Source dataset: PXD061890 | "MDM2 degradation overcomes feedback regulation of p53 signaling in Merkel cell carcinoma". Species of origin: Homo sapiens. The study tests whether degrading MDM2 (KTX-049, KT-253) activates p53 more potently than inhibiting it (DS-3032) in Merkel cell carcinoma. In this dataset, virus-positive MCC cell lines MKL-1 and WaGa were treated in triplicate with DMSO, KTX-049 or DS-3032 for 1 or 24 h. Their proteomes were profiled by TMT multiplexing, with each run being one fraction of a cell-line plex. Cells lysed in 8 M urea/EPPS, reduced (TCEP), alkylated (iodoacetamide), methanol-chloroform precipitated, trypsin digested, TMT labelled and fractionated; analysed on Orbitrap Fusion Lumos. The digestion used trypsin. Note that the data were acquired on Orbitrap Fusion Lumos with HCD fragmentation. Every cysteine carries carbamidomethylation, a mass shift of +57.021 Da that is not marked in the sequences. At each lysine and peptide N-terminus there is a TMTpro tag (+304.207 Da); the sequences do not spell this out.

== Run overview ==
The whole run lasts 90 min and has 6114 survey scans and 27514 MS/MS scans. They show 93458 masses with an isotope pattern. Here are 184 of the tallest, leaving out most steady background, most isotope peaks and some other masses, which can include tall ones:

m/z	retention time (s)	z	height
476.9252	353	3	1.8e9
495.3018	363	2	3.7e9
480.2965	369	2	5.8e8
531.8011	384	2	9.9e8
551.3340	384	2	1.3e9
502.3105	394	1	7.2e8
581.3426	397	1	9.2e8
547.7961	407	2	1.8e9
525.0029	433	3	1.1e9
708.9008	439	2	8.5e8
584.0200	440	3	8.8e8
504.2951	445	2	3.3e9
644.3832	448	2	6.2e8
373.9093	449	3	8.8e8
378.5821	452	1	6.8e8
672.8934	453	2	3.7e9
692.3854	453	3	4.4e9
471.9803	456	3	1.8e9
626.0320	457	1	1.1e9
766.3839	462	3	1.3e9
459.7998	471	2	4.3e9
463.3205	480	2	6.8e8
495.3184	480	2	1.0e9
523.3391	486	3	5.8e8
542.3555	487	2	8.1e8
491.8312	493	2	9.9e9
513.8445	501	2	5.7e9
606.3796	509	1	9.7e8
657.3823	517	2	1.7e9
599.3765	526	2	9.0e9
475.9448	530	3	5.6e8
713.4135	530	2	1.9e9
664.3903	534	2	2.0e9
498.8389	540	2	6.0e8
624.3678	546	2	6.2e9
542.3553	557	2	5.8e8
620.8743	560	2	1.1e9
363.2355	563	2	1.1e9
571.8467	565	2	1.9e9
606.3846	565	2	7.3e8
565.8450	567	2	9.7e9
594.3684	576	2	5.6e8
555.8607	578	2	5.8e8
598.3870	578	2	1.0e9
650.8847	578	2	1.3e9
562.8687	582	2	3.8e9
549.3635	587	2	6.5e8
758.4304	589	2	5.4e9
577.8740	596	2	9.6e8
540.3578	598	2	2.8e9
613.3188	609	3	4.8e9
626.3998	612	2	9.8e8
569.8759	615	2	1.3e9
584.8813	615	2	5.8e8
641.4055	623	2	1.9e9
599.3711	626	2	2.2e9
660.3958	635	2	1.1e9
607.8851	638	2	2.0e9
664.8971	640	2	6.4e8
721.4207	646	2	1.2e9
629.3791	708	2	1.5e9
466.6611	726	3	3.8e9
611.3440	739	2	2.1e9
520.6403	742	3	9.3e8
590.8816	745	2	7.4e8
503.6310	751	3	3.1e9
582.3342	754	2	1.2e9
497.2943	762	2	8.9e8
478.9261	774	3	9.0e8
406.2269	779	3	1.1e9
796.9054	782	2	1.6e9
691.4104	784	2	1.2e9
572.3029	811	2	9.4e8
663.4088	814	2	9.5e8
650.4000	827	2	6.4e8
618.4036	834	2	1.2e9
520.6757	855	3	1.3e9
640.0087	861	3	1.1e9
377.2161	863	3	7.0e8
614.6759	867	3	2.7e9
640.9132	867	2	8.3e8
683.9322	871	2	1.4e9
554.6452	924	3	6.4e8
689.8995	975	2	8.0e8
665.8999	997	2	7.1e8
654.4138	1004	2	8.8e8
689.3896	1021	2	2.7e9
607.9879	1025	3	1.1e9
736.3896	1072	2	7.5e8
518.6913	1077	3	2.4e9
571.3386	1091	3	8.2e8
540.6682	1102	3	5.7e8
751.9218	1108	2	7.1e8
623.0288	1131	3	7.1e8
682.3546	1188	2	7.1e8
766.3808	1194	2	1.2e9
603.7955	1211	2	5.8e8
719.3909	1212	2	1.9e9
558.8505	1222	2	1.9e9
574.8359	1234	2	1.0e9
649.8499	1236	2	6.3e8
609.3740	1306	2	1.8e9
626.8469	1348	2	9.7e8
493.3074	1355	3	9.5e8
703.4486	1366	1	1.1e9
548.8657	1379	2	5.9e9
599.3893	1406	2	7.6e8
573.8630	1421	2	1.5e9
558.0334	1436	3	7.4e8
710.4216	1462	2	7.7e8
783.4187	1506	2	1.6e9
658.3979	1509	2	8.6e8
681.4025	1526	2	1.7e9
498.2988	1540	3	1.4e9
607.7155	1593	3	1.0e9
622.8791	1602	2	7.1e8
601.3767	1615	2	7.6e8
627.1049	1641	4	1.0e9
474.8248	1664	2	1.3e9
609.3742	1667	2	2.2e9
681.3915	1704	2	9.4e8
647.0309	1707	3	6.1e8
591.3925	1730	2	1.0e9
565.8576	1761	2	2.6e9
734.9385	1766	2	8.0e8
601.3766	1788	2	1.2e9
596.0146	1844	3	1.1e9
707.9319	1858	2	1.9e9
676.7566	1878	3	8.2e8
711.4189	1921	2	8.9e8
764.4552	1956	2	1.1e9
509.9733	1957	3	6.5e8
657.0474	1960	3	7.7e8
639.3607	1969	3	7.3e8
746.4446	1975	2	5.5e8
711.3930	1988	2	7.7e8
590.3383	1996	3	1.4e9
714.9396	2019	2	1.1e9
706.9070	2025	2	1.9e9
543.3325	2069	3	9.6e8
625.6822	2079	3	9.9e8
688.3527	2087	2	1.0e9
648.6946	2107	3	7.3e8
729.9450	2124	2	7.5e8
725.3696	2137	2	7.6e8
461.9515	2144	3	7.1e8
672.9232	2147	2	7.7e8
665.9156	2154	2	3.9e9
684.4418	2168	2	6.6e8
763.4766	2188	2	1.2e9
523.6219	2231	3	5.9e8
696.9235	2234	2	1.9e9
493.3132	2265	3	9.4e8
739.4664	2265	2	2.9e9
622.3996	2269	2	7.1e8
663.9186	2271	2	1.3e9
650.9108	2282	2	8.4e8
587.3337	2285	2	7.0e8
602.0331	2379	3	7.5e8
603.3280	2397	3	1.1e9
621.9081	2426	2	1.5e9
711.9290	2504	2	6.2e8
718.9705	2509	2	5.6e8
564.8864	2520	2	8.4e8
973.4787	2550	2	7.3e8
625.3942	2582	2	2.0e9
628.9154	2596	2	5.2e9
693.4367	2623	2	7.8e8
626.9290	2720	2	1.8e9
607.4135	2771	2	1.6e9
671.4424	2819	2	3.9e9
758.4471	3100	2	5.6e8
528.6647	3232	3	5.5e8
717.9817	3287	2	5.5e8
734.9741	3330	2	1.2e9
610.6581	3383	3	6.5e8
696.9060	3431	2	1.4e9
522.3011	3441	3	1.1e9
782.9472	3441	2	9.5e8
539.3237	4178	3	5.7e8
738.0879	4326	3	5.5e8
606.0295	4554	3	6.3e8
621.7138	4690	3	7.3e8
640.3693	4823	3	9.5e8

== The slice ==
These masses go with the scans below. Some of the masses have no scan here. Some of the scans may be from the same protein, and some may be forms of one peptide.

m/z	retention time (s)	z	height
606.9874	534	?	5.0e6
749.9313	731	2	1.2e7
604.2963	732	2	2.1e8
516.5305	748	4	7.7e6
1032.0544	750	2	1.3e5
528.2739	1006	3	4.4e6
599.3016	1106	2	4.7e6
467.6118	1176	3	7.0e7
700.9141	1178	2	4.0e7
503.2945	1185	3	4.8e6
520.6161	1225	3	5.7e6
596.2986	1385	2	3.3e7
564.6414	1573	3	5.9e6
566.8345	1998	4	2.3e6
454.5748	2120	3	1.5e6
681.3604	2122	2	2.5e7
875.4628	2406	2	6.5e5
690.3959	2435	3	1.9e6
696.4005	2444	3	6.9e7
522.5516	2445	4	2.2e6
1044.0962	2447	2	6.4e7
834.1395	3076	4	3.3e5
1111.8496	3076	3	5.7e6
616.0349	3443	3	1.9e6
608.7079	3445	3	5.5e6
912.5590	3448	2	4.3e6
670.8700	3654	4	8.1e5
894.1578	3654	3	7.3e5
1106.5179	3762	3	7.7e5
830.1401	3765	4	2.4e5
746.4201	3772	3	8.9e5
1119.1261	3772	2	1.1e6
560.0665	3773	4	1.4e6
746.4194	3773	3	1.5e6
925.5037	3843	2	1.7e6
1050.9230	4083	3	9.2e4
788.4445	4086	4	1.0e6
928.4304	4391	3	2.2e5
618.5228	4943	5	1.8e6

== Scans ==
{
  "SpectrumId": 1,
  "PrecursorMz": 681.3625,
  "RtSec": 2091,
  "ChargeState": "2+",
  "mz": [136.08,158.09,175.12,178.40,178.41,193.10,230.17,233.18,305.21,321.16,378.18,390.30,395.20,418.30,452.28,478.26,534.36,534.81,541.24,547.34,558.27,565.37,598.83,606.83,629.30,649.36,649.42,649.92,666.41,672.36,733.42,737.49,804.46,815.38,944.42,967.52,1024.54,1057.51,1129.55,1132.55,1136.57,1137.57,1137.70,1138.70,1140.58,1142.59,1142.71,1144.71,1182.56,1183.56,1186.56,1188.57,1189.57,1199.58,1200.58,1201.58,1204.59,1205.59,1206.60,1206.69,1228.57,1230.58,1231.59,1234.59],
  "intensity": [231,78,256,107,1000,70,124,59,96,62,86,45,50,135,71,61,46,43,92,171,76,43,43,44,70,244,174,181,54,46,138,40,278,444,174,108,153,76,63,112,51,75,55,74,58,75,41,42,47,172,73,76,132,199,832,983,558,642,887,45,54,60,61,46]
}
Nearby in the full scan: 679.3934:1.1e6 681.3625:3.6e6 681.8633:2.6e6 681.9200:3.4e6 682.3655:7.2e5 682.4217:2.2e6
Peptide call: LEWAYGYR [firm, 99%]
What each peak is:
mz,ion
815.38,y6
804.46,b4
175.12,y1
136.08,imm Y
944.42,y7
547.34,b2
1024.54,b6
733.42,b3
418.30,b1
967.52,b5
305.21,intact tag
541.24,y4-17
378.18,y3-17
158.09,y1-17
558.27,y4
629.30,y5
321.16,y2-17
395.20,y3
672.36,prec-18^2+
390.30,a1

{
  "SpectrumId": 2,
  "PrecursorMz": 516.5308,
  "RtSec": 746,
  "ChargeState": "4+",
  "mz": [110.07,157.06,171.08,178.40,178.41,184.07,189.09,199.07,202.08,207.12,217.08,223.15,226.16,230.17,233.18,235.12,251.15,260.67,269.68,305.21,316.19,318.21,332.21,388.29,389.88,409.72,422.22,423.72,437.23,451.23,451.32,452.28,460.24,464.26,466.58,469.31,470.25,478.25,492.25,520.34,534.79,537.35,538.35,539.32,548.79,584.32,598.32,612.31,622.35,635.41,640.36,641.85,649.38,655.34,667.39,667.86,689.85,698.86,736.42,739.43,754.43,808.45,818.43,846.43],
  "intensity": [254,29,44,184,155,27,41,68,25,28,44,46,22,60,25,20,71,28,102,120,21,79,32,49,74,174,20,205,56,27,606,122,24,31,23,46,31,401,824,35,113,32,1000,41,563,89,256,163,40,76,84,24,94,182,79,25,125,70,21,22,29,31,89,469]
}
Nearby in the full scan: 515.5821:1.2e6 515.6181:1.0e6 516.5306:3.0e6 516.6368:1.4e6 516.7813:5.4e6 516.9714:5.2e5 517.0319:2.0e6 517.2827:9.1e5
Peptide call: FCPHHLVNSESK [firm, 99%]
What each peak is:
mz,ion
538.35,y2
492.25,b5^2+
451.32,y1
548.79,b6^2+
846.43,b4
598.32,b7^2+
110.07,imm H
423.72,b4^2+
655.34,b8^2+
612.31,b2
689.85,b9-18^2+
452.28,b1
305.21,intact tag
269.68,y2^2+
649.38,y3-18
584.32,a2
818.43,a4
667.39,y3
251.15,int(HL)
698.86,b9^2+
199.07,int(SE-18)
437.23,b8^3+
223.15,int(HL-28)
217.08,int(SE)
189.09,int(SE-28)
520.34,y2-18
464.26,int(HLVN)
754.43,y4
260.67,y2-18^2+
207.12,int(PH-28)
184.07,int(NS-18)
202.08,int(NS)
226.16,y1^2+
736.42,y4-18
235.12,int(PH)

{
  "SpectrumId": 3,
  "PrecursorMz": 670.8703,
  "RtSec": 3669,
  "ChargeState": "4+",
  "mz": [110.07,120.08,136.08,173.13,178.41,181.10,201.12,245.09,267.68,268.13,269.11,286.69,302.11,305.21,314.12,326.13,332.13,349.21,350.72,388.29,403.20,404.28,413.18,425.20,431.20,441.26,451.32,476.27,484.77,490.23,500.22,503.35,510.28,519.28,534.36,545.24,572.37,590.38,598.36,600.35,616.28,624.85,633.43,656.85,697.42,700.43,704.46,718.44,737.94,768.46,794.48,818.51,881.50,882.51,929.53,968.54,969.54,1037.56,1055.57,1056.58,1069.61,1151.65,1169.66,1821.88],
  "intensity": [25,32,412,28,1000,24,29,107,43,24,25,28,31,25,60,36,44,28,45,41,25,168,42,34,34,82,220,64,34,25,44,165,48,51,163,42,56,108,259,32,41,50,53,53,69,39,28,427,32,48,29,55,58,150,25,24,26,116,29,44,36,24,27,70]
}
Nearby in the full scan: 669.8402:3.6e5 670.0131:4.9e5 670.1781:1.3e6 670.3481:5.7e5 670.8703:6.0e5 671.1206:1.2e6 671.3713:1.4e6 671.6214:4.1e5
Peptide call: VVSQYSSLLSPM(+15.99)SVNAVM(+15.99)K [firm, 99%]
What each peak is:
mz,ion
718.44,b4
136.08,imm Y
598.36,y2
451.32,y1
404.28,b1
503.35,b2
534.36,y2-64
882.51,y5
1037.56,b7-18
590.38,b3
245.09,int(PM(+15.99))
697.42,y3
314.12,int(SPM(+15.99)-18)
881.50,b5
572.37,b3-18
818.51,y5-64
633.43,y3-64
656.85,y9^2+
624.85,y9-64^2+
768.46,y4
332.13,int(SPM(+15.99))
545.24,int(PM(+15.99)SVN)
616.28,int(PM(+15.99)SVNA)
700.43,b4-18
431.20,int(PM(+15.99)SV)
1055.57,b7
201.12,int(SL)
173.13,int(SL-28)
349.21,y3^2+
704.46,y4-64
969.54,b6 isotope
305.21,intact tag
1151.65,y8-64
968.54,b6

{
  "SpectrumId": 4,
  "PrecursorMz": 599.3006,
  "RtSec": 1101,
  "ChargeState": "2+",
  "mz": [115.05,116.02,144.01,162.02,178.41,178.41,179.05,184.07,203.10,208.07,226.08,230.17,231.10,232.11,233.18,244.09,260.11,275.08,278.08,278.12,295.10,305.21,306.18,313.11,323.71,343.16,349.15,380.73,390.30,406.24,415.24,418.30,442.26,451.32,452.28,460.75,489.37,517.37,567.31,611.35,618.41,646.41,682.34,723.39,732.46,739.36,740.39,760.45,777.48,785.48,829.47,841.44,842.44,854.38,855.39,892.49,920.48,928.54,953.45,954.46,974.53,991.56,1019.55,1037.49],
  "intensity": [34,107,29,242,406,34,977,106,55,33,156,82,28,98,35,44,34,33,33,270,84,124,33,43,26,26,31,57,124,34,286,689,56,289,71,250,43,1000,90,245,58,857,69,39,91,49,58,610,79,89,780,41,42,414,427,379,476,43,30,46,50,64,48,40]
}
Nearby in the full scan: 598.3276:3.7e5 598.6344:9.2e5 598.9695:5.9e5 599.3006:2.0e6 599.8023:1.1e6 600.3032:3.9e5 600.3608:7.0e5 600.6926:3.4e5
Peptide call: LVENCVC [firm, 99%]
What each peak is:
mz,ion
517.37,b2
179.05,y1
646.41,b3
418.30,b1
760.45,b4
920.48,b5
892.49,a5
278.12,y2
226.08,int(EN-18)
305.21,intact tag
390.30,a1
732.46,a4
991.56,a6
618.41,a3
1019.55,b6
244.09,int(EN)
489.37,a2
260.11,y2-18
275.08,int(NC)
343.16,int(VEN)

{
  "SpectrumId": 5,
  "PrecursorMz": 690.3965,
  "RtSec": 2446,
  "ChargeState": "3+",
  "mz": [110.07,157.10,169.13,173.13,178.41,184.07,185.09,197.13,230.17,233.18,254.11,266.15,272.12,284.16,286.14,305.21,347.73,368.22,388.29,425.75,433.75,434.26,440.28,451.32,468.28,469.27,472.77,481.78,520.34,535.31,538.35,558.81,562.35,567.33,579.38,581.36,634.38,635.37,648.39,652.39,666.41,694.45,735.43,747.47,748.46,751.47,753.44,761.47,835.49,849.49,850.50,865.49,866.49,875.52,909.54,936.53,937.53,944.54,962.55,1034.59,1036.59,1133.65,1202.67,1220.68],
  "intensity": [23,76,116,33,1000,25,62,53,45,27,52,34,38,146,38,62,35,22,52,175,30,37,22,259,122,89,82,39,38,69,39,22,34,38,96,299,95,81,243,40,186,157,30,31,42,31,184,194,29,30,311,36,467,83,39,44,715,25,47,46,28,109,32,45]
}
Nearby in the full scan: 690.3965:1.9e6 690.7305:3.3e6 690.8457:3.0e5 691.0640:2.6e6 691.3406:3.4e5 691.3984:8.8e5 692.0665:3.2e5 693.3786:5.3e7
Peptide call: no confident match

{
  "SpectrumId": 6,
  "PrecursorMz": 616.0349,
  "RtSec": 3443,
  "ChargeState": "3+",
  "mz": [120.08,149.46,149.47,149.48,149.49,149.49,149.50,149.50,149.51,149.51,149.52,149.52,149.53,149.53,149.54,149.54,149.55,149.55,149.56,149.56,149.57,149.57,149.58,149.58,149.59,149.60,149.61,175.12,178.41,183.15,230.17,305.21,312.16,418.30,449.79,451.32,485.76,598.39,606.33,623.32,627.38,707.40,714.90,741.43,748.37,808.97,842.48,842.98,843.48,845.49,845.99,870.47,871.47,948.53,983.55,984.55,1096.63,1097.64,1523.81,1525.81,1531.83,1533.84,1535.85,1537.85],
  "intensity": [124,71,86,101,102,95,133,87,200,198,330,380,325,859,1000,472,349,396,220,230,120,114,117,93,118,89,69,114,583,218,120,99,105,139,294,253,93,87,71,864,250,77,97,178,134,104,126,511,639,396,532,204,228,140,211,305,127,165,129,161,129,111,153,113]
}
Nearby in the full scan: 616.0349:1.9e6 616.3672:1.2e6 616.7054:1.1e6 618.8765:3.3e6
Peptide call: unknown

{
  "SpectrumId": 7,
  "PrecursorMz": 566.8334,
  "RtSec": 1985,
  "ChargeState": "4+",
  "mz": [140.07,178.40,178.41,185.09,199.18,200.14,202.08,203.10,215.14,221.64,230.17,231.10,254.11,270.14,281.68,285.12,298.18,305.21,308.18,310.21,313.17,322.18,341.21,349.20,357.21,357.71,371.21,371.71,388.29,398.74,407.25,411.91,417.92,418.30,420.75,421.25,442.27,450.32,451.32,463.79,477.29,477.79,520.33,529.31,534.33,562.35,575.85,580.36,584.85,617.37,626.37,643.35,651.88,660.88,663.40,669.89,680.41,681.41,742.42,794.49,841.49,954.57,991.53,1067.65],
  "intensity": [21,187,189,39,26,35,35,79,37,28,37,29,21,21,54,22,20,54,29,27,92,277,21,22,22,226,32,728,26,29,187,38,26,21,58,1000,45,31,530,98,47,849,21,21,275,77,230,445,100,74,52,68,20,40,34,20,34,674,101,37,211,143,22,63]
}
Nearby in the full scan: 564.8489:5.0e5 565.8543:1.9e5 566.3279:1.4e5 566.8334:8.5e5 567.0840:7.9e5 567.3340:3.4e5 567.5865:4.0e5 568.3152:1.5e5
Peptide call: HSNVVILTTSNITEK [firm, 99%]
What each peak is:
mz,ion
421.25,b5^2+
477.79,b6^2+
371.71,b4^2+
681.41,y3
451.32,y1
580.36,y2
322.18,b3^2+
534.33,b7^2+
575.85,b8-18^2+
841.49,b5
954.57,b6
742.42,b4
584.85,b8^2+
313.17,b3-18^2+
203.10,int(TT)
562.35,y2-18
643.35,b3
1067.65,b7
305.21,intact tag
281.68,y2-18^2+
626.37,b9-18^2+
442.27,b1
185.09,int(TT-18)
794.49,y4
215.14,int(LT)
202.08,int(SN)
663.40,y3-18
231.10,int(TE)
221.64,b1^2+
529.31,b2
341.21,y3^2+
669.89,b10-18^2+

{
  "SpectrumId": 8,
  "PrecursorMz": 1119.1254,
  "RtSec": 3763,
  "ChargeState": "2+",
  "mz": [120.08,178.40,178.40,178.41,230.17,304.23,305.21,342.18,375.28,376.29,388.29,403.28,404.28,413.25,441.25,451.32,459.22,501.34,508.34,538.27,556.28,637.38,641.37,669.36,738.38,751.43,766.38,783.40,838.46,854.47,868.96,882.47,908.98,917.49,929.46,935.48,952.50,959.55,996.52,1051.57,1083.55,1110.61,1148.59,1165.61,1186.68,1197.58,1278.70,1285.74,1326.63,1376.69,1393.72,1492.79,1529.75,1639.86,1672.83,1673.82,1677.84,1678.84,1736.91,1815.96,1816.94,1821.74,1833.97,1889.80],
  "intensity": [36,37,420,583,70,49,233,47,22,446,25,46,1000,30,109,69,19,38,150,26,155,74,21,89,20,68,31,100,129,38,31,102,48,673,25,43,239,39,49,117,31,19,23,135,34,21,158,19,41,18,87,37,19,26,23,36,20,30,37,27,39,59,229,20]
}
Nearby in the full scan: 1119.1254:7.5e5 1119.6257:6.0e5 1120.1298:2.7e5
Peptide call: VPPFVDLNVNSNEGK [firm, 99%]
What each peak is:
mz,ion
404.28,b1
917.49,y14^2+
376.29,a1
952.50,y6
305.21,intact tag
1833.97,y14
1278.70,y9
556.28,int(PPFVD)
508.34,y2
1165.61,y8
838.46,y5
1051.57,y7
441.25,int(PPFV)
669.36,int(PPFVDL)
1393.72,y10
637.38,y3
451.32,y1
751.43,y4
908.98,y14-17^2+
342.18,int(PPF)
935.48,y6-17
959.55,b6
1816.94,y14-17
501.34,b2
1736.91,y13
1492.79,y11
120.08,imm F
1186.68,b8
868.96,y13^2+
1815.96,y14-18
1639.86,y12
1148.59,y8-17
738.38,y11-17^2+
1110.61,prec-17^2+
459.22,int(PFVD)
1285.74,b9
1376.69,y10-17

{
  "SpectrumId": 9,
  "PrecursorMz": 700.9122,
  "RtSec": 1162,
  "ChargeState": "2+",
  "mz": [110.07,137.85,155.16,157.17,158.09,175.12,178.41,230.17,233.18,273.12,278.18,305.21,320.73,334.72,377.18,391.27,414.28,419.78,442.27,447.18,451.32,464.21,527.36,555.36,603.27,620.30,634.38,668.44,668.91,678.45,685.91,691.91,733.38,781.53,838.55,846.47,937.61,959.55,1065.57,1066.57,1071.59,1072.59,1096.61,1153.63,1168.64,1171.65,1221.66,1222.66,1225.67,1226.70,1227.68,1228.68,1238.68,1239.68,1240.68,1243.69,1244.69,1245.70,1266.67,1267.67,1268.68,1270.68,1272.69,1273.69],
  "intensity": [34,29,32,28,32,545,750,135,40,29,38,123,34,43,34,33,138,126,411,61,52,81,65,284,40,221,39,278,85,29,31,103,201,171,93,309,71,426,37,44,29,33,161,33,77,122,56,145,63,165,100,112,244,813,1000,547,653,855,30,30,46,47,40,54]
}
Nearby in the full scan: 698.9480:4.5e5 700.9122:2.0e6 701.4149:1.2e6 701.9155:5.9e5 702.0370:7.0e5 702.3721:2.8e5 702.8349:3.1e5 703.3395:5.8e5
Peptide call: HLLIGVSSDR [firm, 99%]
What each peak is:
mz,ion
175.12,y1
959.55,y9
442.27,b1
846.47,y8
555.36,b2
668.44,b3
620.30,y6
733.38,y7
781.53,b4
1226.70,b9
414.28,a1
419.78,b5^2+
305.21,intact tag
691.91,prec-18^2+
838.55,b5
464.21,y4
937.61,b6
527.36,a2
447.18,y4-17
603.27,y6-17
110.07,imm H
377.18,y3
158.09,y1-17
273.12,y2-17

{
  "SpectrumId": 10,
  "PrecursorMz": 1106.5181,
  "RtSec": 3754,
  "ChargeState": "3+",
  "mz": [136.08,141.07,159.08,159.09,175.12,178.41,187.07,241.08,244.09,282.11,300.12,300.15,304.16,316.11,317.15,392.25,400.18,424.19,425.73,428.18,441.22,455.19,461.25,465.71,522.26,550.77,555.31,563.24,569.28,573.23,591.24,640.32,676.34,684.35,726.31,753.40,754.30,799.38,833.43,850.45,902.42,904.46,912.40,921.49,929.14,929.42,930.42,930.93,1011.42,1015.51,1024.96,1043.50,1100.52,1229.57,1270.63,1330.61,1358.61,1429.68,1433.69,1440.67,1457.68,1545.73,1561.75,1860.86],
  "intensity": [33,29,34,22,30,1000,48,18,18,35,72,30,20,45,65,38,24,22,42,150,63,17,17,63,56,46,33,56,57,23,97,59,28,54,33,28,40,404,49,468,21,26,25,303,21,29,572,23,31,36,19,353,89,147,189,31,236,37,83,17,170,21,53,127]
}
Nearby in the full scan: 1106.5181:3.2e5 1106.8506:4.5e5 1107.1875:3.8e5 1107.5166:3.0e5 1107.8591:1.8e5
Peptide call: SYEDMIGEEVPSDQYYWAPLAQHER [firm, 99%]
What each peak is:
mz,ion
930.42,b5
850.45,y7
799.38,b4
1043.50,b6
921.49,y8
1358.61,b9
1270.63,y10
1457.68,b10
428.18,int(PSDQ)
1229.57,b8
1860.86,y15
591.24,int(PSDQY)
1100.52,b7
1433.69,y11
300.12,int(PSD)
441.22,y3
640.32,y5
569.28,y4
684.35,b3
1561.75,y12
833.43,y7-17
187.07,int(GE)
316.11,int(GEE)
425.73,y7^2+
754.30,int(PSDQYY)
392.25,b1
1429.68,a10
1015.51,a6
282.11,int(PSD-18)
159.08,int(GE-28)
136.08,imm Y
555.31,b2
1330.61,a9
300.15,int(IGE)
175.12,y1
676.34,int(PLAQHE)
753.40,y6
904.46,y8-17
912.40,b5-18
930.93,y15^2+
159.09,imm W
424.19,y3-17
902.42,a5
304.16,y2
244.09,int(DQ)
455.19,int(QYY)
461.25,y8^2+

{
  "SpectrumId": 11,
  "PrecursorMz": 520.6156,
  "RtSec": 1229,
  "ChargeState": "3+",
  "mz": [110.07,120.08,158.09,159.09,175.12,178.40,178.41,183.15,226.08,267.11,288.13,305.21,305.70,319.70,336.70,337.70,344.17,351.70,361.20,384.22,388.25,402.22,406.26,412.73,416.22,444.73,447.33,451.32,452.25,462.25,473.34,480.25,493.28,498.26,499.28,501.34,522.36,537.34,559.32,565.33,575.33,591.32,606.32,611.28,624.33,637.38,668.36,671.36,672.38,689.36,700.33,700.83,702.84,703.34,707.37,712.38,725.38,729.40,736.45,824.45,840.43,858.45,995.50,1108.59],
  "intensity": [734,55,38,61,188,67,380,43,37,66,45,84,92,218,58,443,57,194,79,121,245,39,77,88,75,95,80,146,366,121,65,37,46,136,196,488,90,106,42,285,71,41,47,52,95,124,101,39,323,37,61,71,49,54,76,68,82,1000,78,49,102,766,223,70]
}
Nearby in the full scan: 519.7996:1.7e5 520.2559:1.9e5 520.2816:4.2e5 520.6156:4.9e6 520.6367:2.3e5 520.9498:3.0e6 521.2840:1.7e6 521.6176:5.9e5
Peptide call: M(+15.99)IHEGPLTWR [firm, 99%]
What each peak is:
mz,ion
729.40,y6
858.45,y7
110.07,imm H
501.34,b2-64
452.25,b1
672.38,y5
565.33,b2
995.50,y8
499.28,prec-64^3+
351.70,b3^2+
175.12,y1
498.26,y8^2+
462.25,y3
537.34,a2
840.43,y7-18
444.73,b5^2+
305.21,intact tag
361.20,y2
416.22,b4^2+
575.33,y4
1108.59,y9
712.38,y6-17
267.11,int(HE)
159.09,imm W
336.70,y5^2+
344.17,y2-17
288.13,int(TW)
591.32,b8-18^2+
158.09,y1-17

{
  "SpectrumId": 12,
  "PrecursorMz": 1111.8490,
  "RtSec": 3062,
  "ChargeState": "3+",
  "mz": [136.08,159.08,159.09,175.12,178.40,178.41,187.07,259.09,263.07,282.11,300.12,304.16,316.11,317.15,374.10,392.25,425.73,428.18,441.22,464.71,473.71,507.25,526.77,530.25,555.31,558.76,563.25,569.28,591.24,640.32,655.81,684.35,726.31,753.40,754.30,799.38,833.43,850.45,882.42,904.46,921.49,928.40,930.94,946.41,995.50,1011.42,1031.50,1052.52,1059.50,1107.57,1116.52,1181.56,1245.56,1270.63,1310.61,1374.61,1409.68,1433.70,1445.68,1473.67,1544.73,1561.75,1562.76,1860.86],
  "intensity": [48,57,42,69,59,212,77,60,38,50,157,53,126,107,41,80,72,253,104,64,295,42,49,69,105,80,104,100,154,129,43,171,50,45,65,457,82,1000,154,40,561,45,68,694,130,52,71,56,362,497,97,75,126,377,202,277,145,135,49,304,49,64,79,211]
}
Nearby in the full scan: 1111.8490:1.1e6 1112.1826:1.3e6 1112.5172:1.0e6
Compared with scan 10, the neutral mass is about 15.99 Da heavier. Shared peaks include scan 10's y7, y7^2+, y8, y10, y11, y12, y15 and y15^2+. Moved by the same mass: scan 10's b5 to 946.41, b6 to 1059.50, b7 to 1116.52, b8 to 1245.56, b9 to 1374.61.
Peptide call: SYEDM(+15.99)IGEEVPSDQYYWAPLAQHER [firm, 99%]
What each peak is:
mz,ion
850.45,y7
946.41,b5
921.49,y8
1107.57,y9
799.38,b4
1270.63,y10
1059.50,b6
1473.67,b10
1374.61,b9
428.18,int(PSDQ)
1860.86,y15
1310.61,b9-64
684.35,b3
300.12,int(PSD)
882.42,y14^2+
591.24,int(PSDQY)
1409.68,b10-64
1433.70,y11
995.50,b6-64
640.32,y5
316.11,int(GEE)
1245.56,b8
555.31,b2
441.22,y3
569.28,y4
1116.52,b7
833.43,y7-17
392.25,b1
1562.76,y12 isotope
187.07,int(GE)
1181.56,b8-64
425.73,y7^2+
1031.50,a6
175.12,y1
930.94,y15^2+
754.30,int(PSDQYY)
1561.75,y12
259.09,int(EE)
159.08,int(GE-28)
1052.52,b7-64
304.16,y2
282.11,int(PSD-18)
1544.73,y12-17
1445.68,a10
136.08,imm Y
928.40,b5-18
753.40,y6
159.09,imm W
904.46,y8-17
263.07,int(DM(+15.99))

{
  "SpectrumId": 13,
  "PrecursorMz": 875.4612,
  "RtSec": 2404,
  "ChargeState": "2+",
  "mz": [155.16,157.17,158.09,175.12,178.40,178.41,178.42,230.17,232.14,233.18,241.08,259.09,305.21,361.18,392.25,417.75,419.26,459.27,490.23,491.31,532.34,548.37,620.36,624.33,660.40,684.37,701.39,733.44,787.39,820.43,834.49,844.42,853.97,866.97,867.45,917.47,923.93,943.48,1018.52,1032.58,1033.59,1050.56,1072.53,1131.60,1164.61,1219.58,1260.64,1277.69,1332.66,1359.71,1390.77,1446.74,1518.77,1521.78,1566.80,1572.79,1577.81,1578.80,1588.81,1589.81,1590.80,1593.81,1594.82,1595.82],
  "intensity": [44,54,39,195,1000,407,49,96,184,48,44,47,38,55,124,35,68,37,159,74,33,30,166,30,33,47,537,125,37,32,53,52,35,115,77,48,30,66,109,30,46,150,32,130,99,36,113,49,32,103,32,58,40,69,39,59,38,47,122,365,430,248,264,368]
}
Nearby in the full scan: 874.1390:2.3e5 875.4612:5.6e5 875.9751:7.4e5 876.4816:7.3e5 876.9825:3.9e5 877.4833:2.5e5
Peptide call: NLQCLVIDEADR [good, 90%]
What each peak is:
mz,ion
175.12,y1
490.23,y4
419.26,b1
361.18,y3
158.09,y1-17
305.21,intact tag
660.40,b3
532.34,b2
820.43,b4
1032.58,b6

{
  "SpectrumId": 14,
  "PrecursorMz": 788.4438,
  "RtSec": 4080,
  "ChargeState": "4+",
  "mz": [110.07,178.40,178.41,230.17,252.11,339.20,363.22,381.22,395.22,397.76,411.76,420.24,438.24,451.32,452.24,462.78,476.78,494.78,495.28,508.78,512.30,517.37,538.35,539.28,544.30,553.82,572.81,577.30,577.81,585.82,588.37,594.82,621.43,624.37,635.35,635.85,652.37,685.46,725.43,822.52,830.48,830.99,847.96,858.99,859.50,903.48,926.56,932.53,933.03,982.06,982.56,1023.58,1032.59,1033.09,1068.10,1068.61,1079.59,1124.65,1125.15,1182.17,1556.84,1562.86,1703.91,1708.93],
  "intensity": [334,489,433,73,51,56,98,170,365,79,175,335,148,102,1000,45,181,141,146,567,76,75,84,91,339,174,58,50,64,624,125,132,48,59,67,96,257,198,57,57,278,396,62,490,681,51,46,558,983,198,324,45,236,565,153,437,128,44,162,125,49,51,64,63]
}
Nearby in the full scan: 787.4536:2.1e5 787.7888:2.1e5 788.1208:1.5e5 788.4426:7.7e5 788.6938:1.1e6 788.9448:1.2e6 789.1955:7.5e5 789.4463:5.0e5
Peptide call: M(+15.99)SLHNLATVFGPTLLRPSEVESK [firm, 99%]
What each peak is:
mz,ion
452.24,b5^2+
933.03,y14^2+ isotope
859.50,y13^2+ isotope
585.82,b8-18^2+
508.78,b6^2+
1033.09,y16^2+ isotope
932.53,y14^2+
858.99,y13^2+
830.99,y12^2+ isotope
395.22,b4^2+
544.30,b7^2+
110.07,imm H
982.56,y15^2+ isotope
830.48,y12^2+
652.37,b3
1032.59,y16^2+
982.06,y15^2+
1068.10,y17^2+
594.82,b8^2+
1079.59,y7
588.37,b3-64
451.32,y1
635.85,b9-18^2+ isotope
539.28,b2
538.35,y2
635.35,b9-18^2+
624.37,a3
725.43,b4-64
252.11,int(HN)
1023.58,y16-18^2+
1124.65,y18^2+

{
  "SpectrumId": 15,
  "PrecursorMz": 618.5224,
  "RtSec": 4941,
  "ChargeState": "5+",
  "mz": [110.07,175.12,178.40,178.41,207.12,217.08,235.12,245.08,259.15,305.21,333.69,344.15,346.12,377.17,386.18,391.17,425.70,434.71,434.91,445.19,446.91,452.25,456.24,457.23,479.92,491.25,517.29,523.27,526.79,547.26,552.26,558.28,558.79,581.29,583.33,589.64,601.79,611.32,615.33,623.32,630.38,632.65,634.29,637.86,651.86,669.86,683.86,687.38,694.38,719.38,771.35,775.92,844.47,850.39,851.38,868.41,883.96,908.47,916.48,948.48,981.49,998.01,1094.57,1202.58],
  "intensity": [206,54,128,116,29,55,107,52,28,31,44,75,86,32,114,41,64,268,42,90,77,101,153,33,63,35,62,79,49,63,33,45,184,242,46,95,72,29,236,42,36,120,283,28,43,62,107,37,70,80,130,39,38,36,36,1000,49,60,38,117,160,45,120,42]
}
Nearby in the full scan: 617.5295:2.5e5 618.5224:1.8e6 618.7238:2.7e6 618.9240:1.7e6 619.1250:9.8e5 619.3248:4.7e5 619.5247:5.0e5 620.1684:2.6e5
Peptide call: M(+15.99)EIVDHALHALTDEVIIPHSGWER [firm, 99%]
What each peak is:
mz,ion
868.41,y7
634.29,y5
434.71,y7^2+
581.29,b2
615.33,b8^2+
110.07,imm H
558.79,b7^2+
981.49,y8
456.24,b9^3+
771.35,y6
1094.57,y9
632.65,b14^3+
948.48,b14^2+
386.18,y6^2+
235.12,int(PH)
683.86,b9^2+
452.25,b1
589.64,b13^3+
445.19,int(TDEV)
346.12,int(TDE)
719.38,b10^2+
523.27,b6^2+
344.15,int(DEV)
694.38,b3
425.70,y7-18^2+
479.92,b10^3+
547.26,y4
517.29,b2-64
908.47,b5
217.08,int(TD)
175.12,y1
245.08,int(DE)
883.96,b13^2+
998.01,b15^2+
775.92,b11^2+
844.47,b5-64
850.39,y7-18
630.38,b3-64
851.38,y7-17
491.25,y8^2+
457.23,int(EIVD)
377.17,y6-18^2+
305.21,intact tag
207.12,int(PH-28)

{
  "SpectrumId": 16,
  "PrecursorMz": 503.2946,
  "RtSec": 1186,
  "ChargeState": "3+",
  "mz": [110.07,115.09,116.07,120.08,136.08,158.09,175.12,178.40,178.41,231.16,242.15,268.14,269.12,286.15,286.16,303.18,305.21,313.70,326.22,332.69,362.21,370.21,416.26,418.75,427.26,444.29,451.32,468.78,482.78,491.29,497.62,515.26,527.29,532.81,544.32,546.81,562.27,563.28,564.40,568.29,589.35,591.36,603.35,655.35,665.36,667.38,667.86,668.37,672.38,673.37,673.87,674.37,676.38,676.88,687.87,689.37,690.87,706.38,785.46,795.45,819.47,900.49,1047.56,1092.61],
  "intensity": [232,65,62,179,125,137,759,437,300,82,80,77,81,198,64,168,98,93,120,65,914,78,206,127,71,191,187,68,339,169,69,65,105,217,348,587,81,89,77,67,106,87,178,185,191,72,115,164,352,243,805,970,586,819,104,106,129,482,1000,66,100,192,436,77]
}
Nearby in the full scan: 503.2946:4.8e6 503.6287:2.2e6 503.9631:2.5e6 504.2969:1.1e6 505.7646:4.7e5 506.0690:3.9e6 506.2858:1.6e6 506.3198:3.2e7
Peptide call: RFDLQQLQR [firm, 99%]
What each peak is:
mz,ion
785.46,y6
362.21,b3^2+
175.12,y1
546.81,b6^2+
706.38,b3-17
1047.56,y8
672.38,y5
544.32,y4
482.78,b5^2+
416.26,y3
286.15,y2-17
900.49,y7
655.35,y5-17
120.08,imm F
603.35,b7^2+
303.18,y2
158.09,y1-17
418.75,b4^2+
527.29,y4-17
819.47,b4-17
305.21,intact tag
591.36,b2-17
231.16,b1^2+
242.15,int(LQ)
370.21,int(LQQ)
1092.61,b6
667.38,b8^2+
497.62,prec-17^3+

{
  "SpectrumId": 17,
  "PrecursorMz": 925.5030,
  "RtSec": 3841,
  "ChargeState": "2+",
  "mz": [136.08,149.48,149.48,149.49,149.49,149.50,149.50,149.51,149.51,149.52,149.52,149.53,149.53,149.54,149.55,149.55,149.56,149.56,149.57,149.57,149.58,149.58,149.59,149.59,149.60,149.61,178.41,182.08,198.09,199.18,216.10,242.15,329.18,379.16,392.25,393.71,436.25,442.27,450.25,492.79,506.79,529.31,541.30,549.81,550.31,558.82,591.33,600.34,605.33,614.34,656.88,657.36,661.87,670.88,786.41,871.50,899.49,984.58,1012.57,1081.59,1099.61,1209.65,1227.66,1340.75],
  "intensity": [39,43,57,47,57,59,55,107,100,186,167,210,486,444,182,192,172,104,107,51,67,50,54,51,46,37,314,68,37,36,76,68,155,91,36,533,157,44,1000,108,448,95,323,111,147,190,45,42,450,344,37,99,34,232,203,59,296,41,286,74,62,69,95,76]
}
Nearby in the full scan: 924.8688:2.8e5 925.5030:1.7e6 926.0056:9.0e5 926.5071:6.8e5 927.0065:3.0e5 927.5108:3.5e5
Peptide call: SHQELISQLLQSY [firm, 99%]
What each peak is:
mz,ion
605.33,y5-18
506.79,b6^2+
614.34,b8^2+
541.30,b7-18^2+
899.49,b5
1012.57,b6
670.88,b9^2+
786.41,b4
329.18,int(ISQ)
550.31,b7^2+
657.36,b3
1227.66,b8
529.31,b2
379.16,y3-18
1340.75,b9
1081.59,b7-18
1209.65,b8-18
182.08,y1
1099.61,b7
871.50,a5
442.27,int(LISQ)
984.58,a6
136.08,imm Y
392.25,b1
661.87,b9-18^2+

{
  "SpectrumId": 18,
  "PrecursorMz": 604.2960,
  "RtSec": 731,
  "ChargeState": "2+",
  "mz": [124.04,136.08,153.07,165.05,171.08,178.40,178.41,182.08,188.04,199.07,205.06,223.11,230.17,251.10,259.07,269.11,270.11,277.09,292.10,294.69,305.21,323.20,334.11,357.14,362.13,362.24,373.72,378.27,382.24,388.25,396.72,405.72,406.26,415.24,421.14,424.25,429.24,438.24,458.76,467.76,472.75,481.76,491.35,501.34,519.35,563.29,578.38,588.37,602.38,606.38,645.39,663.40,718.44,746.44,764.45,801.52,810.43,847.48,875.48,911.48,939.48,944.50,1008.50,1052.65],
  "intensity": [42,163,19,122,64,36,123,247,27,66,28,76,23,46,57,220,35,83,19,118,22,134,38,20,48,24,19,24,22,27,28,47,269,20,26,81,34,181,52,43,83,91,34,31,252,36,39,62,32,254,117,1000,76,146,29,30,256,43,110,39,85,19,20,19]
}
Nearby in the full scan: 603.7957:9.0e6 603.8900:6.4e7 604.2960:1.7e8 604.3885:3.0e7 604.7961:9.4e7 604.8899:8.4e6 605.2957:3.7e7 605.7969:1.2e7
Peptide call: TLSGM(+15.99)ESY [firm, 99%]
What each peak is:
mz,ion
663.40,b4
406.26,b1
810.43,b5
606.38,b3
519.35,b2
182.08,y1
269.11,y2
136.08,imm Y
746.44,b5-64
645.39,b4-18
875.48,b6-64
939.48,b6
277.09,int(M(+15.99)E)
588.37,b3-18
259.07,int(M(+15.99)E-18)
251.10,y2-18
578.38,a3
911.48,a6
334.11,int(GM(+15.99)E)
491.35,a2
501.34,b2-18
205.06,int(GM(+15.99))
421.14,int(SGM(+15.99)E)
378.27,a1
305.21,intact tag
1008.50,b7-18
292.10,int(SGM(+15.99))

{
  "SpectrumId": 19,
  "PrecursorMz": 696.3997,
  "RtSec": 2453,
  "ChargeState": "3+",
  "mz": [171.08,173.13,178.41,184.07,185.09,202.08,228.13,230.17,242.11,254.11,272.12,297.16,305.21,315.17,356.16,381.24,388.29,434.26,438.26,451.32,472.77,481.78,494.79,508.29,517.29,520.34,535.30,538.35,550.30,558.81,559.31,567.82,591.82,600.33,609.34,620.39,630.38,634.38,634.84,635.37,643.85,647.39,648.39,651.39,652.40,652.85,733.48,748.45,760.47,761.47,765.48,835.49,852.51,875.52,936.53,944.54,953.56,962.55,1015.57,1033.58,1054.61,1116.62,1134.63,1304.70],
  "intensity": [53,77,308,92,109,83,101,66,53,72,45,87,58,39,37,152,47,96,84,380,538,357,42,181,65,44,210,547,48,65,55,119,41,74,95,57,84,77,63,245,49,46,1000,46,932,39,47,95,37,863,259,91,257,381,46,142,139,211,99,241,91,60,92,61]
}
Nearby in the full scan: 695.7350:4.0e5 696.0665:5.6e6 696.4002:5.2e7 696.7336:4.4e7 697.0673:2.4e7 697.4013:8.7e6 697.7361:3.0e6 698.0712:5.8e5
Peptide call: ETLLNSATTSLNSK [firm, 99%]
What each peak is:
mz,ion
648.39,b3
652.40,y3
761.47,b4
538.35,y2
875.52,b5
451.32,y1
765.48,y4
852.51,y5
635.37,y3-17
1033.58,b7
962.55,b6
535.30,b2
944.54,b6-18
953.56,y6
228.13,int(LN)
1015.57,b7-18
434.26,b1
748.45,y4-17
184.07,int(NS-18)
1134.63,b8
1054.61,y7
835.49,y5-17
297.16,int(LNS-18)
630.38,b3-18
202.08,int(NS)
634.38,y3-18
517.29,b2-18
1304.70,b10-18
1116.62,b8-18
305.21,intact tag
620.39,a3
733.48,a4
936.53,y6-17
520.34,y2-18
315.17,int(LNS)

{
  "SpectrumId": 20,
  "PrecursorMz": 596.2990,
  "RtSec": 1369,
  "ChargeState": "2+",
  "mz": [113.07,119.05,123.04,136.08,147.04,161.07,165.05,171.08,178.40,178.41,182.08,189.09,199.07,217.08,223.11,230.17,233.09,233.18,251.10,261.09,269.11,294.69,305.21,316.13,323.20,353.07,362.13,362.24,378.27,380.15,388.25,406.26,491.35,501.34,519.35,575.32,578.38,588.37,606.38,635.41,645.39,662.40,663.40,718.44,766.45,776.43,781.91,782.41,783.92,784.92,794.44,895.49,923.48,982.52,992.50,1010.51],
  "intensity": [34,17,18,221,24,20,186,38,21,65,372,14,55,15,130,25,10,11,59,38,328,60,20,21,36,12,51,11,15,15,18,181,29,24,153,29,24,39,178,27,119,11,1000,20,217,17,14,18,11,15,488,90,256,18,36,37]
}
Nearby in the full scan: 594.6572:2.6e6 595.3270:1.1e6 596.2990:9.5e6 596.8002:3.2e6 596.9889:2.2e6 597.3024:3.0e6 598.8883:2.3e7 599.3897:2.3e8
Against scan 18, the neutral mass is about 15.99 Da lighter. The peaks in common include scan 18's b1, b2, b3, b4, y1 and y2. Moved by the same mass: scan 18's b5 to 794.44, b6 to 923.48.
Peptide call: TLSGMESY [firm, 99%]
What each peak is:
mz,ion
663.40,b4
794.44,b5
182.08,y1
269.11,y2
923.48,b6
136.08,imm Y
766.45,a5
406.26,b1
606.38,b3
519.35,b2
645.39,b4-18
895.49,a6
251.10,y2-18
199.07,int(ES-18)
588.37,b3-18
261.09,int(ME)
1010.51,b7
992.50,b7-18
491.35,a2
635.41,a4
501.34,b2-18
578.38,a3
305.21,intact tag
982.52,a7
776.43,b5-18
378.27,a1
217.08,int(ES)
380.15,y3-18
189.09,int(ES-28)
233.09,int(ME-28)

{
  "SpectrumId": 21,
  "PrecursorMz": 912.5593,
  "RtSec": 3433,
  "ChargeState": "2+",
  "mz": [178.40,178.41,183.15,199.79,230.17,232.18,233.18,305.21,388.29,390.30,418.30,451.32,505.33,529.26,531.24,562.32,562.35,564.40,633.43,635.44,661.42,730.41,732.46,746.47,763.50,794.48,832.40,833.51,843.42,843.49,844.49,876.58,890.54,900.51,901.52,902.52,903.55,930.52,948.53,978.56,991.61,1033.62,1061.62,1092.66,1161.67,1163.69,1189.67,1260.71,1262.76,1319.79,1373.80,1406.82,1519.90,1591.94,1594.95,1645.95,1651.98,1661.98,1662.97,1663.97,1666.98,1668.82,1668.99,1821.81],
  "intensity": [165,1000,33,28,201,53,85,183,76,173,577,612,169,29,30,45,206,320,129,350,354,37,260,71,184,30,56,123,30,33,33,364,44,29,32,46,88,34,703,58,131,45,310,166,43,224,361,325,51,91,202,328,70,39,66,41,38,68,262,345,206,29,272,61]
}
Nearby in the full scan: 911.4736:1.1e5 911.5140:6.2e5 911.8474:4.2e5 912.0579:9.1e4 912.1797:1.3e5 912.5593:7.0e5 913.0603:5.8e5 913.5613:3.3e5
Peptide call: ISGVATDIQALK [firm, 99%]
What each peak is:
mz,ion
948.53,b7
451.32,y1
418.30,b1
876.58,y5
1189.67,b9
661.42,b4
635.44,y3
1406.82,y11
1260.71,b10
564.40,y2
1061.62,b8
732.46,b5
1163.69,y8
562.35,b3
1373.80,b11
763.50,y4
305.21,intact tag
390.30,a1
505.33,b2
1092.66,y7
991.61,y6
633.43,a4
833.51,b6
1319.79,y10
903.55,prec-18^2+
746.47,y4-17
1262.76,y9
1033.62,a8
1161.67,a9
930.52,b7-18

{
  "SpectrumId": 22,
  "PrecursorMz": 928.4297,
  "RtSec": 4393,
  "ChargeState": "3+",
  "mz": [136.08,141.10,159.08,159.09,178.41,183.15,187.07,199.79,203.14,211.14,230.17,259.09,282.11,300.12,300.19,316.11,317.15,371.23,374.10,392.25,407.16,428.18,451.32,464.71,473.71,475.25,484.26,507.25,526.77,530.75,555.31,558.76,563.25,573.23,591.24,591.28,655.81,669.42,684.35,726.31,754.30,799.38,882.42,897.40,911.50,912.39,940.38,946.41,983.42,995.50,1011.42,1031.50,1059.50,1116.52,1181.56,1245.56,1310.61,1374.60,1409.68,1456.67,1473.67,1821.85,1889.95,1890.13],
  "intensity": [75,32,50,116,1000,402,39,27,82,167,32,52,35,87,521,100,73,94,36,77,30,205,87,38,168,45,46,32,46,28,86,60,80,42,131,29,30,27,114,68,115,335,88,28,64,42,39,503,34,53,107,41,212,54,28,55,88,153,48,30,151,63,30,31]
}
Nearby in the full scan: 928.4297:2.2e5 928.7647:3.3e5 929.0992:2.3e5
Against scan 12, this peptide measures about 550.26 Da lighter. Recurring here: scan 12's b3, b4, b5, b6, b7, b8, b9 and b10. Moved by the same mass: that scan's y6 to 203.14 (y2 here), y7 to 300.19 (y3 here), y8 to 371.23 (y4 here), y15 to 1310.61 (y11 here).
Peptide call: SYEDM(+15.99)IGEEVPSDQYYWAPLA [firm, 99%]
What each peak is:
mz,ion
300.19,y3
946.41,b5
183.15,int(PL-28)
799.38,b4
1059.50,b6
428.18,int(PSDQ)
211.14,int(PL)
1374.60,b9
1473.67,b10
591.24,int(PSDQY)
159.09,imm W
754.30,int(PSDQYY)
684.35,b3
316.11,int(GEE)
371.23,y4
882.42,b5-64
1310.61,y11
300.12,int(PSD)
555.31,b2
203.14,y2
392.25,b1
136.08,imm Y
1245.56,b8
1116.52,b7
995.50,b6-64
259.09,int(EE)
159.08,int(GE-28)
1409.68,y12
1031.50,a6
187.07,int(GE)
282.11,int(PSD-18)
407.16,int(DQY)
1181.56,b8-64

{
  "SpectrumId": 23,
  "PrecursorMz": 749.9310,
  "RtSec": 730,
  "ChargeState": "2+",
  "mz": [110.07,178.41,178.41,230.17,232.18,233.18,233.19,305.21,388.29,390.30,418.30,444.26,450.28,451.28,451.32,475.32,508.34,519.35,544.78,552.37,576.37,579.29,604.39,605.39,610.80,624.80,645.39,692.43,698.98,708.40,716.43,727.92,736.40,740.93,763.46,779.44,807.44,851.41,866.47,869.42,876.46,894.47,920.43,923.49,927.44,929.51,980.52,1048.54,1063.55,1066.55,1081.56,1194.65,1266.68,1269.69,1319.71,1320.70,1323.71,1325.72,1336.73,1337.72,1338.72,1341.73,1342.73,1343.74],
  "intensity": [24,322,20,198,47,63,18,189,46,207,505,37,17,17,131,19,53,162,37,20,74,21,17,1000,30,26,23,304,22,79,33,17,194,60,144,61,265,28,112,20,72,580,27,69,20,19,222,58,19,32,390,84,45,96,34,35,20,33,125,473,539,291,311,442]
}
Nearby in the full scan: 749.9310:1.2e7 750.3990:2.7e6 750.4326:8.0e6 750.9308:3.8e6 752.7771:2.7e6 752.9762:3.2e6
Peptide call: ITGCASPGK [firm, 99%]
What each peak is:
mz,ion
605.39,y3
894.47,b6
418.30,b1
1081.56,y8
692.43,y4
807.44,b5
980.52,y7
390.30,a1
736.40,b4
305.21,intact tag
519.35,b2
763.46,y5
451.32,y1
866.47,a6
708.40,a4
576.37,b3
876.46,b6-18
923.49,y6
779.44,a5
740.93,prec-18^2+
1048.54,b8
508.34,y2
1063.55,y8-18

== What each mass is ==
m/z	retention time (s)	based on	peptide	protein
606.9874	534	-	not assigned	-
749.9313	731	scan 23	ITGCASPGK	CCT4
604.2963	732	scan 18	TLSGM(+15.99)ESY	CCT4
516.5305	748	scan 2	FCPHHLVNSESK	DCAF8
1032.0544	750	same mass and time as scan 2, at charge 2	FCPHHLVNSESK	DCAF8
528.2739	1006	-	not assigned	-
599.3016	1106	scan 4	LVENCVC	CTNND1
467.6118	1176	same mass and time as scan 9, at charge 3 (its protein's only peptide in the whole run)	HLLIGVSSDR	ATP5F1C (rests on one peptide)
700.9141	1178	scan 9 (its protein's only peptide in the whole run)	HLLIGVSSDR	ATP5F1C (rests on one peptide)
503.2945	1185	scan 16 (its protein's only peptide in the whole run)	RFDLQQLQR	CUX1 (or a close relative) (rests on one peptide)
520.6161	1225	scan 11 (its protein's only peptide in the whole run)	M(+15.99)IHEGPLTWR	ARHGEF11 (rests on one peptide)
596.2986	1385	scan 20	TLSGMESY	CCT4
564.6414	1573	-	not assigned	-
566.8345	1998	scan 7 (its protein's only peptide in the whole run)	HSNVVILTTSNITEK	TRIP13 (rests on one peptide)
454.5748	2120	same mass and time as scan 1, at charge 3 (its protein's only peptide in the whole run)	LEWAYGYR	EML4 (rests on one peptide)
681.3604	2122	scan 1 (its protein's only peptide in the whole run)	LEWAYGYR	EML4 (rests on one peptide)
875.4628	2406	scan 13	NLQCLVIDEADR	DDX18
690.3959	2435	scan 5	not assigned	-
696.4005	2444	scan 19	ETLLNSATTSLNSK	CCT4
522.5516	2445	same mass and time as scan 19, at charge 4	ETLLNSATTSLNSK	CCT4
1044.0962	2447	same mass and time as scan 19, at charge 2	ETLLNSATTSLNSK	CCT4
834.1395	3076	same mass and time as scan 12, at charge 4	SYEDM(+15.99)IGEEVPSDQYYWAPLAQHER	CTNND1
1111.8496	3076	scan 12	SYEDM(+15.99)IGEEVPSDQYYWAPLAQHER	CTNND1
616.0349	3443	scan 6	not assigned	-
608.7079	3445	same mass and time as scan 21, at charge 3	ISGVATDIQALK	ABR
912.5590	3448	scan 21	ISGVATDIQALK	ABR
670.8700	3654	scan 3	VVSQYSSLLSPM(+15.99)SVNAVM(+15.99)K	CCT4
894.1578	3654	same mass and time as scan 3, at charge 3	VVSQYSSLLSPM(+15.99)SVNAVM(+15.99)K	CCT4
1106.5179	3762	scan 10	SYEDMIGEEVPSDQYYWAPLAQHER	CTNND1
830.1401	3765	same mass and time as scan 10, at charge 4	SYEDMIGEEVPSDQYYWAPLAQHER	CTNND1
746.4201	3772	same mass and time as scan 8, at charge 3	VPPFVDLNVNSNEGK	DDX18
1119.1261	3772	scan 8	VPPFVDLNVNSNEGK	DDX18
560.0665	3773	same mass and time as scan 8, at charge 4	VPPFVDLNVNSNEGK	DDX18
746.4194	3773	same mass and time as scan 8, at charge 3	VPPFVDLNVNSNEGK	DDX18
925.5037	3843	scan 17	SHQELISQLLQSY	INPP5F
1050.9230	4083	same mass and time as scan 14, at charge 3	M(+15.99)SLHNLATVFGPTLLRPSEVESK	ABR
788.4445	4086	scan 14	M(+15.99)SLHNLATVFGPTLLRPSEVESK	ABR
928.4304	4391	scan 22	SYEDM(+15.99)IGEEVPSDQYYWAPLA	CTNND1
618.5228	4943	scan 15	M(+15.99)EIVDHALHALTDEVIIPHSGWER	CTNND1

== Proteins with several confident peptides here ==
- Scans 3, 18, 19, 20 and 23: 4 peptides of T-complex protein 1 subunit delta (CCT4, P50991). These scans cover residues 161-193, 376-384 and 442-449 of its 539 residues.
- Scans 4, 10, 12, 15 and 22: 4 peptides of Catenin delta-1 (CTNND1, O60716). These scans cover residues 320-344, 487-510 and 575-581 of its 968 residues.
- Scans 8 and 13: 2 peptides of ATP-dependent RNA helicase DDX18 (DDX18, Q9NVP1). These scans cover residues 326-337 and 617-631 of its 670 residues.
- Scans 14 and 21: 2 peptides of Active breakpoint cluster region-related protein (ABR, Q12979). These scans cover residues 684-695 and 791-813 of its 859 residues.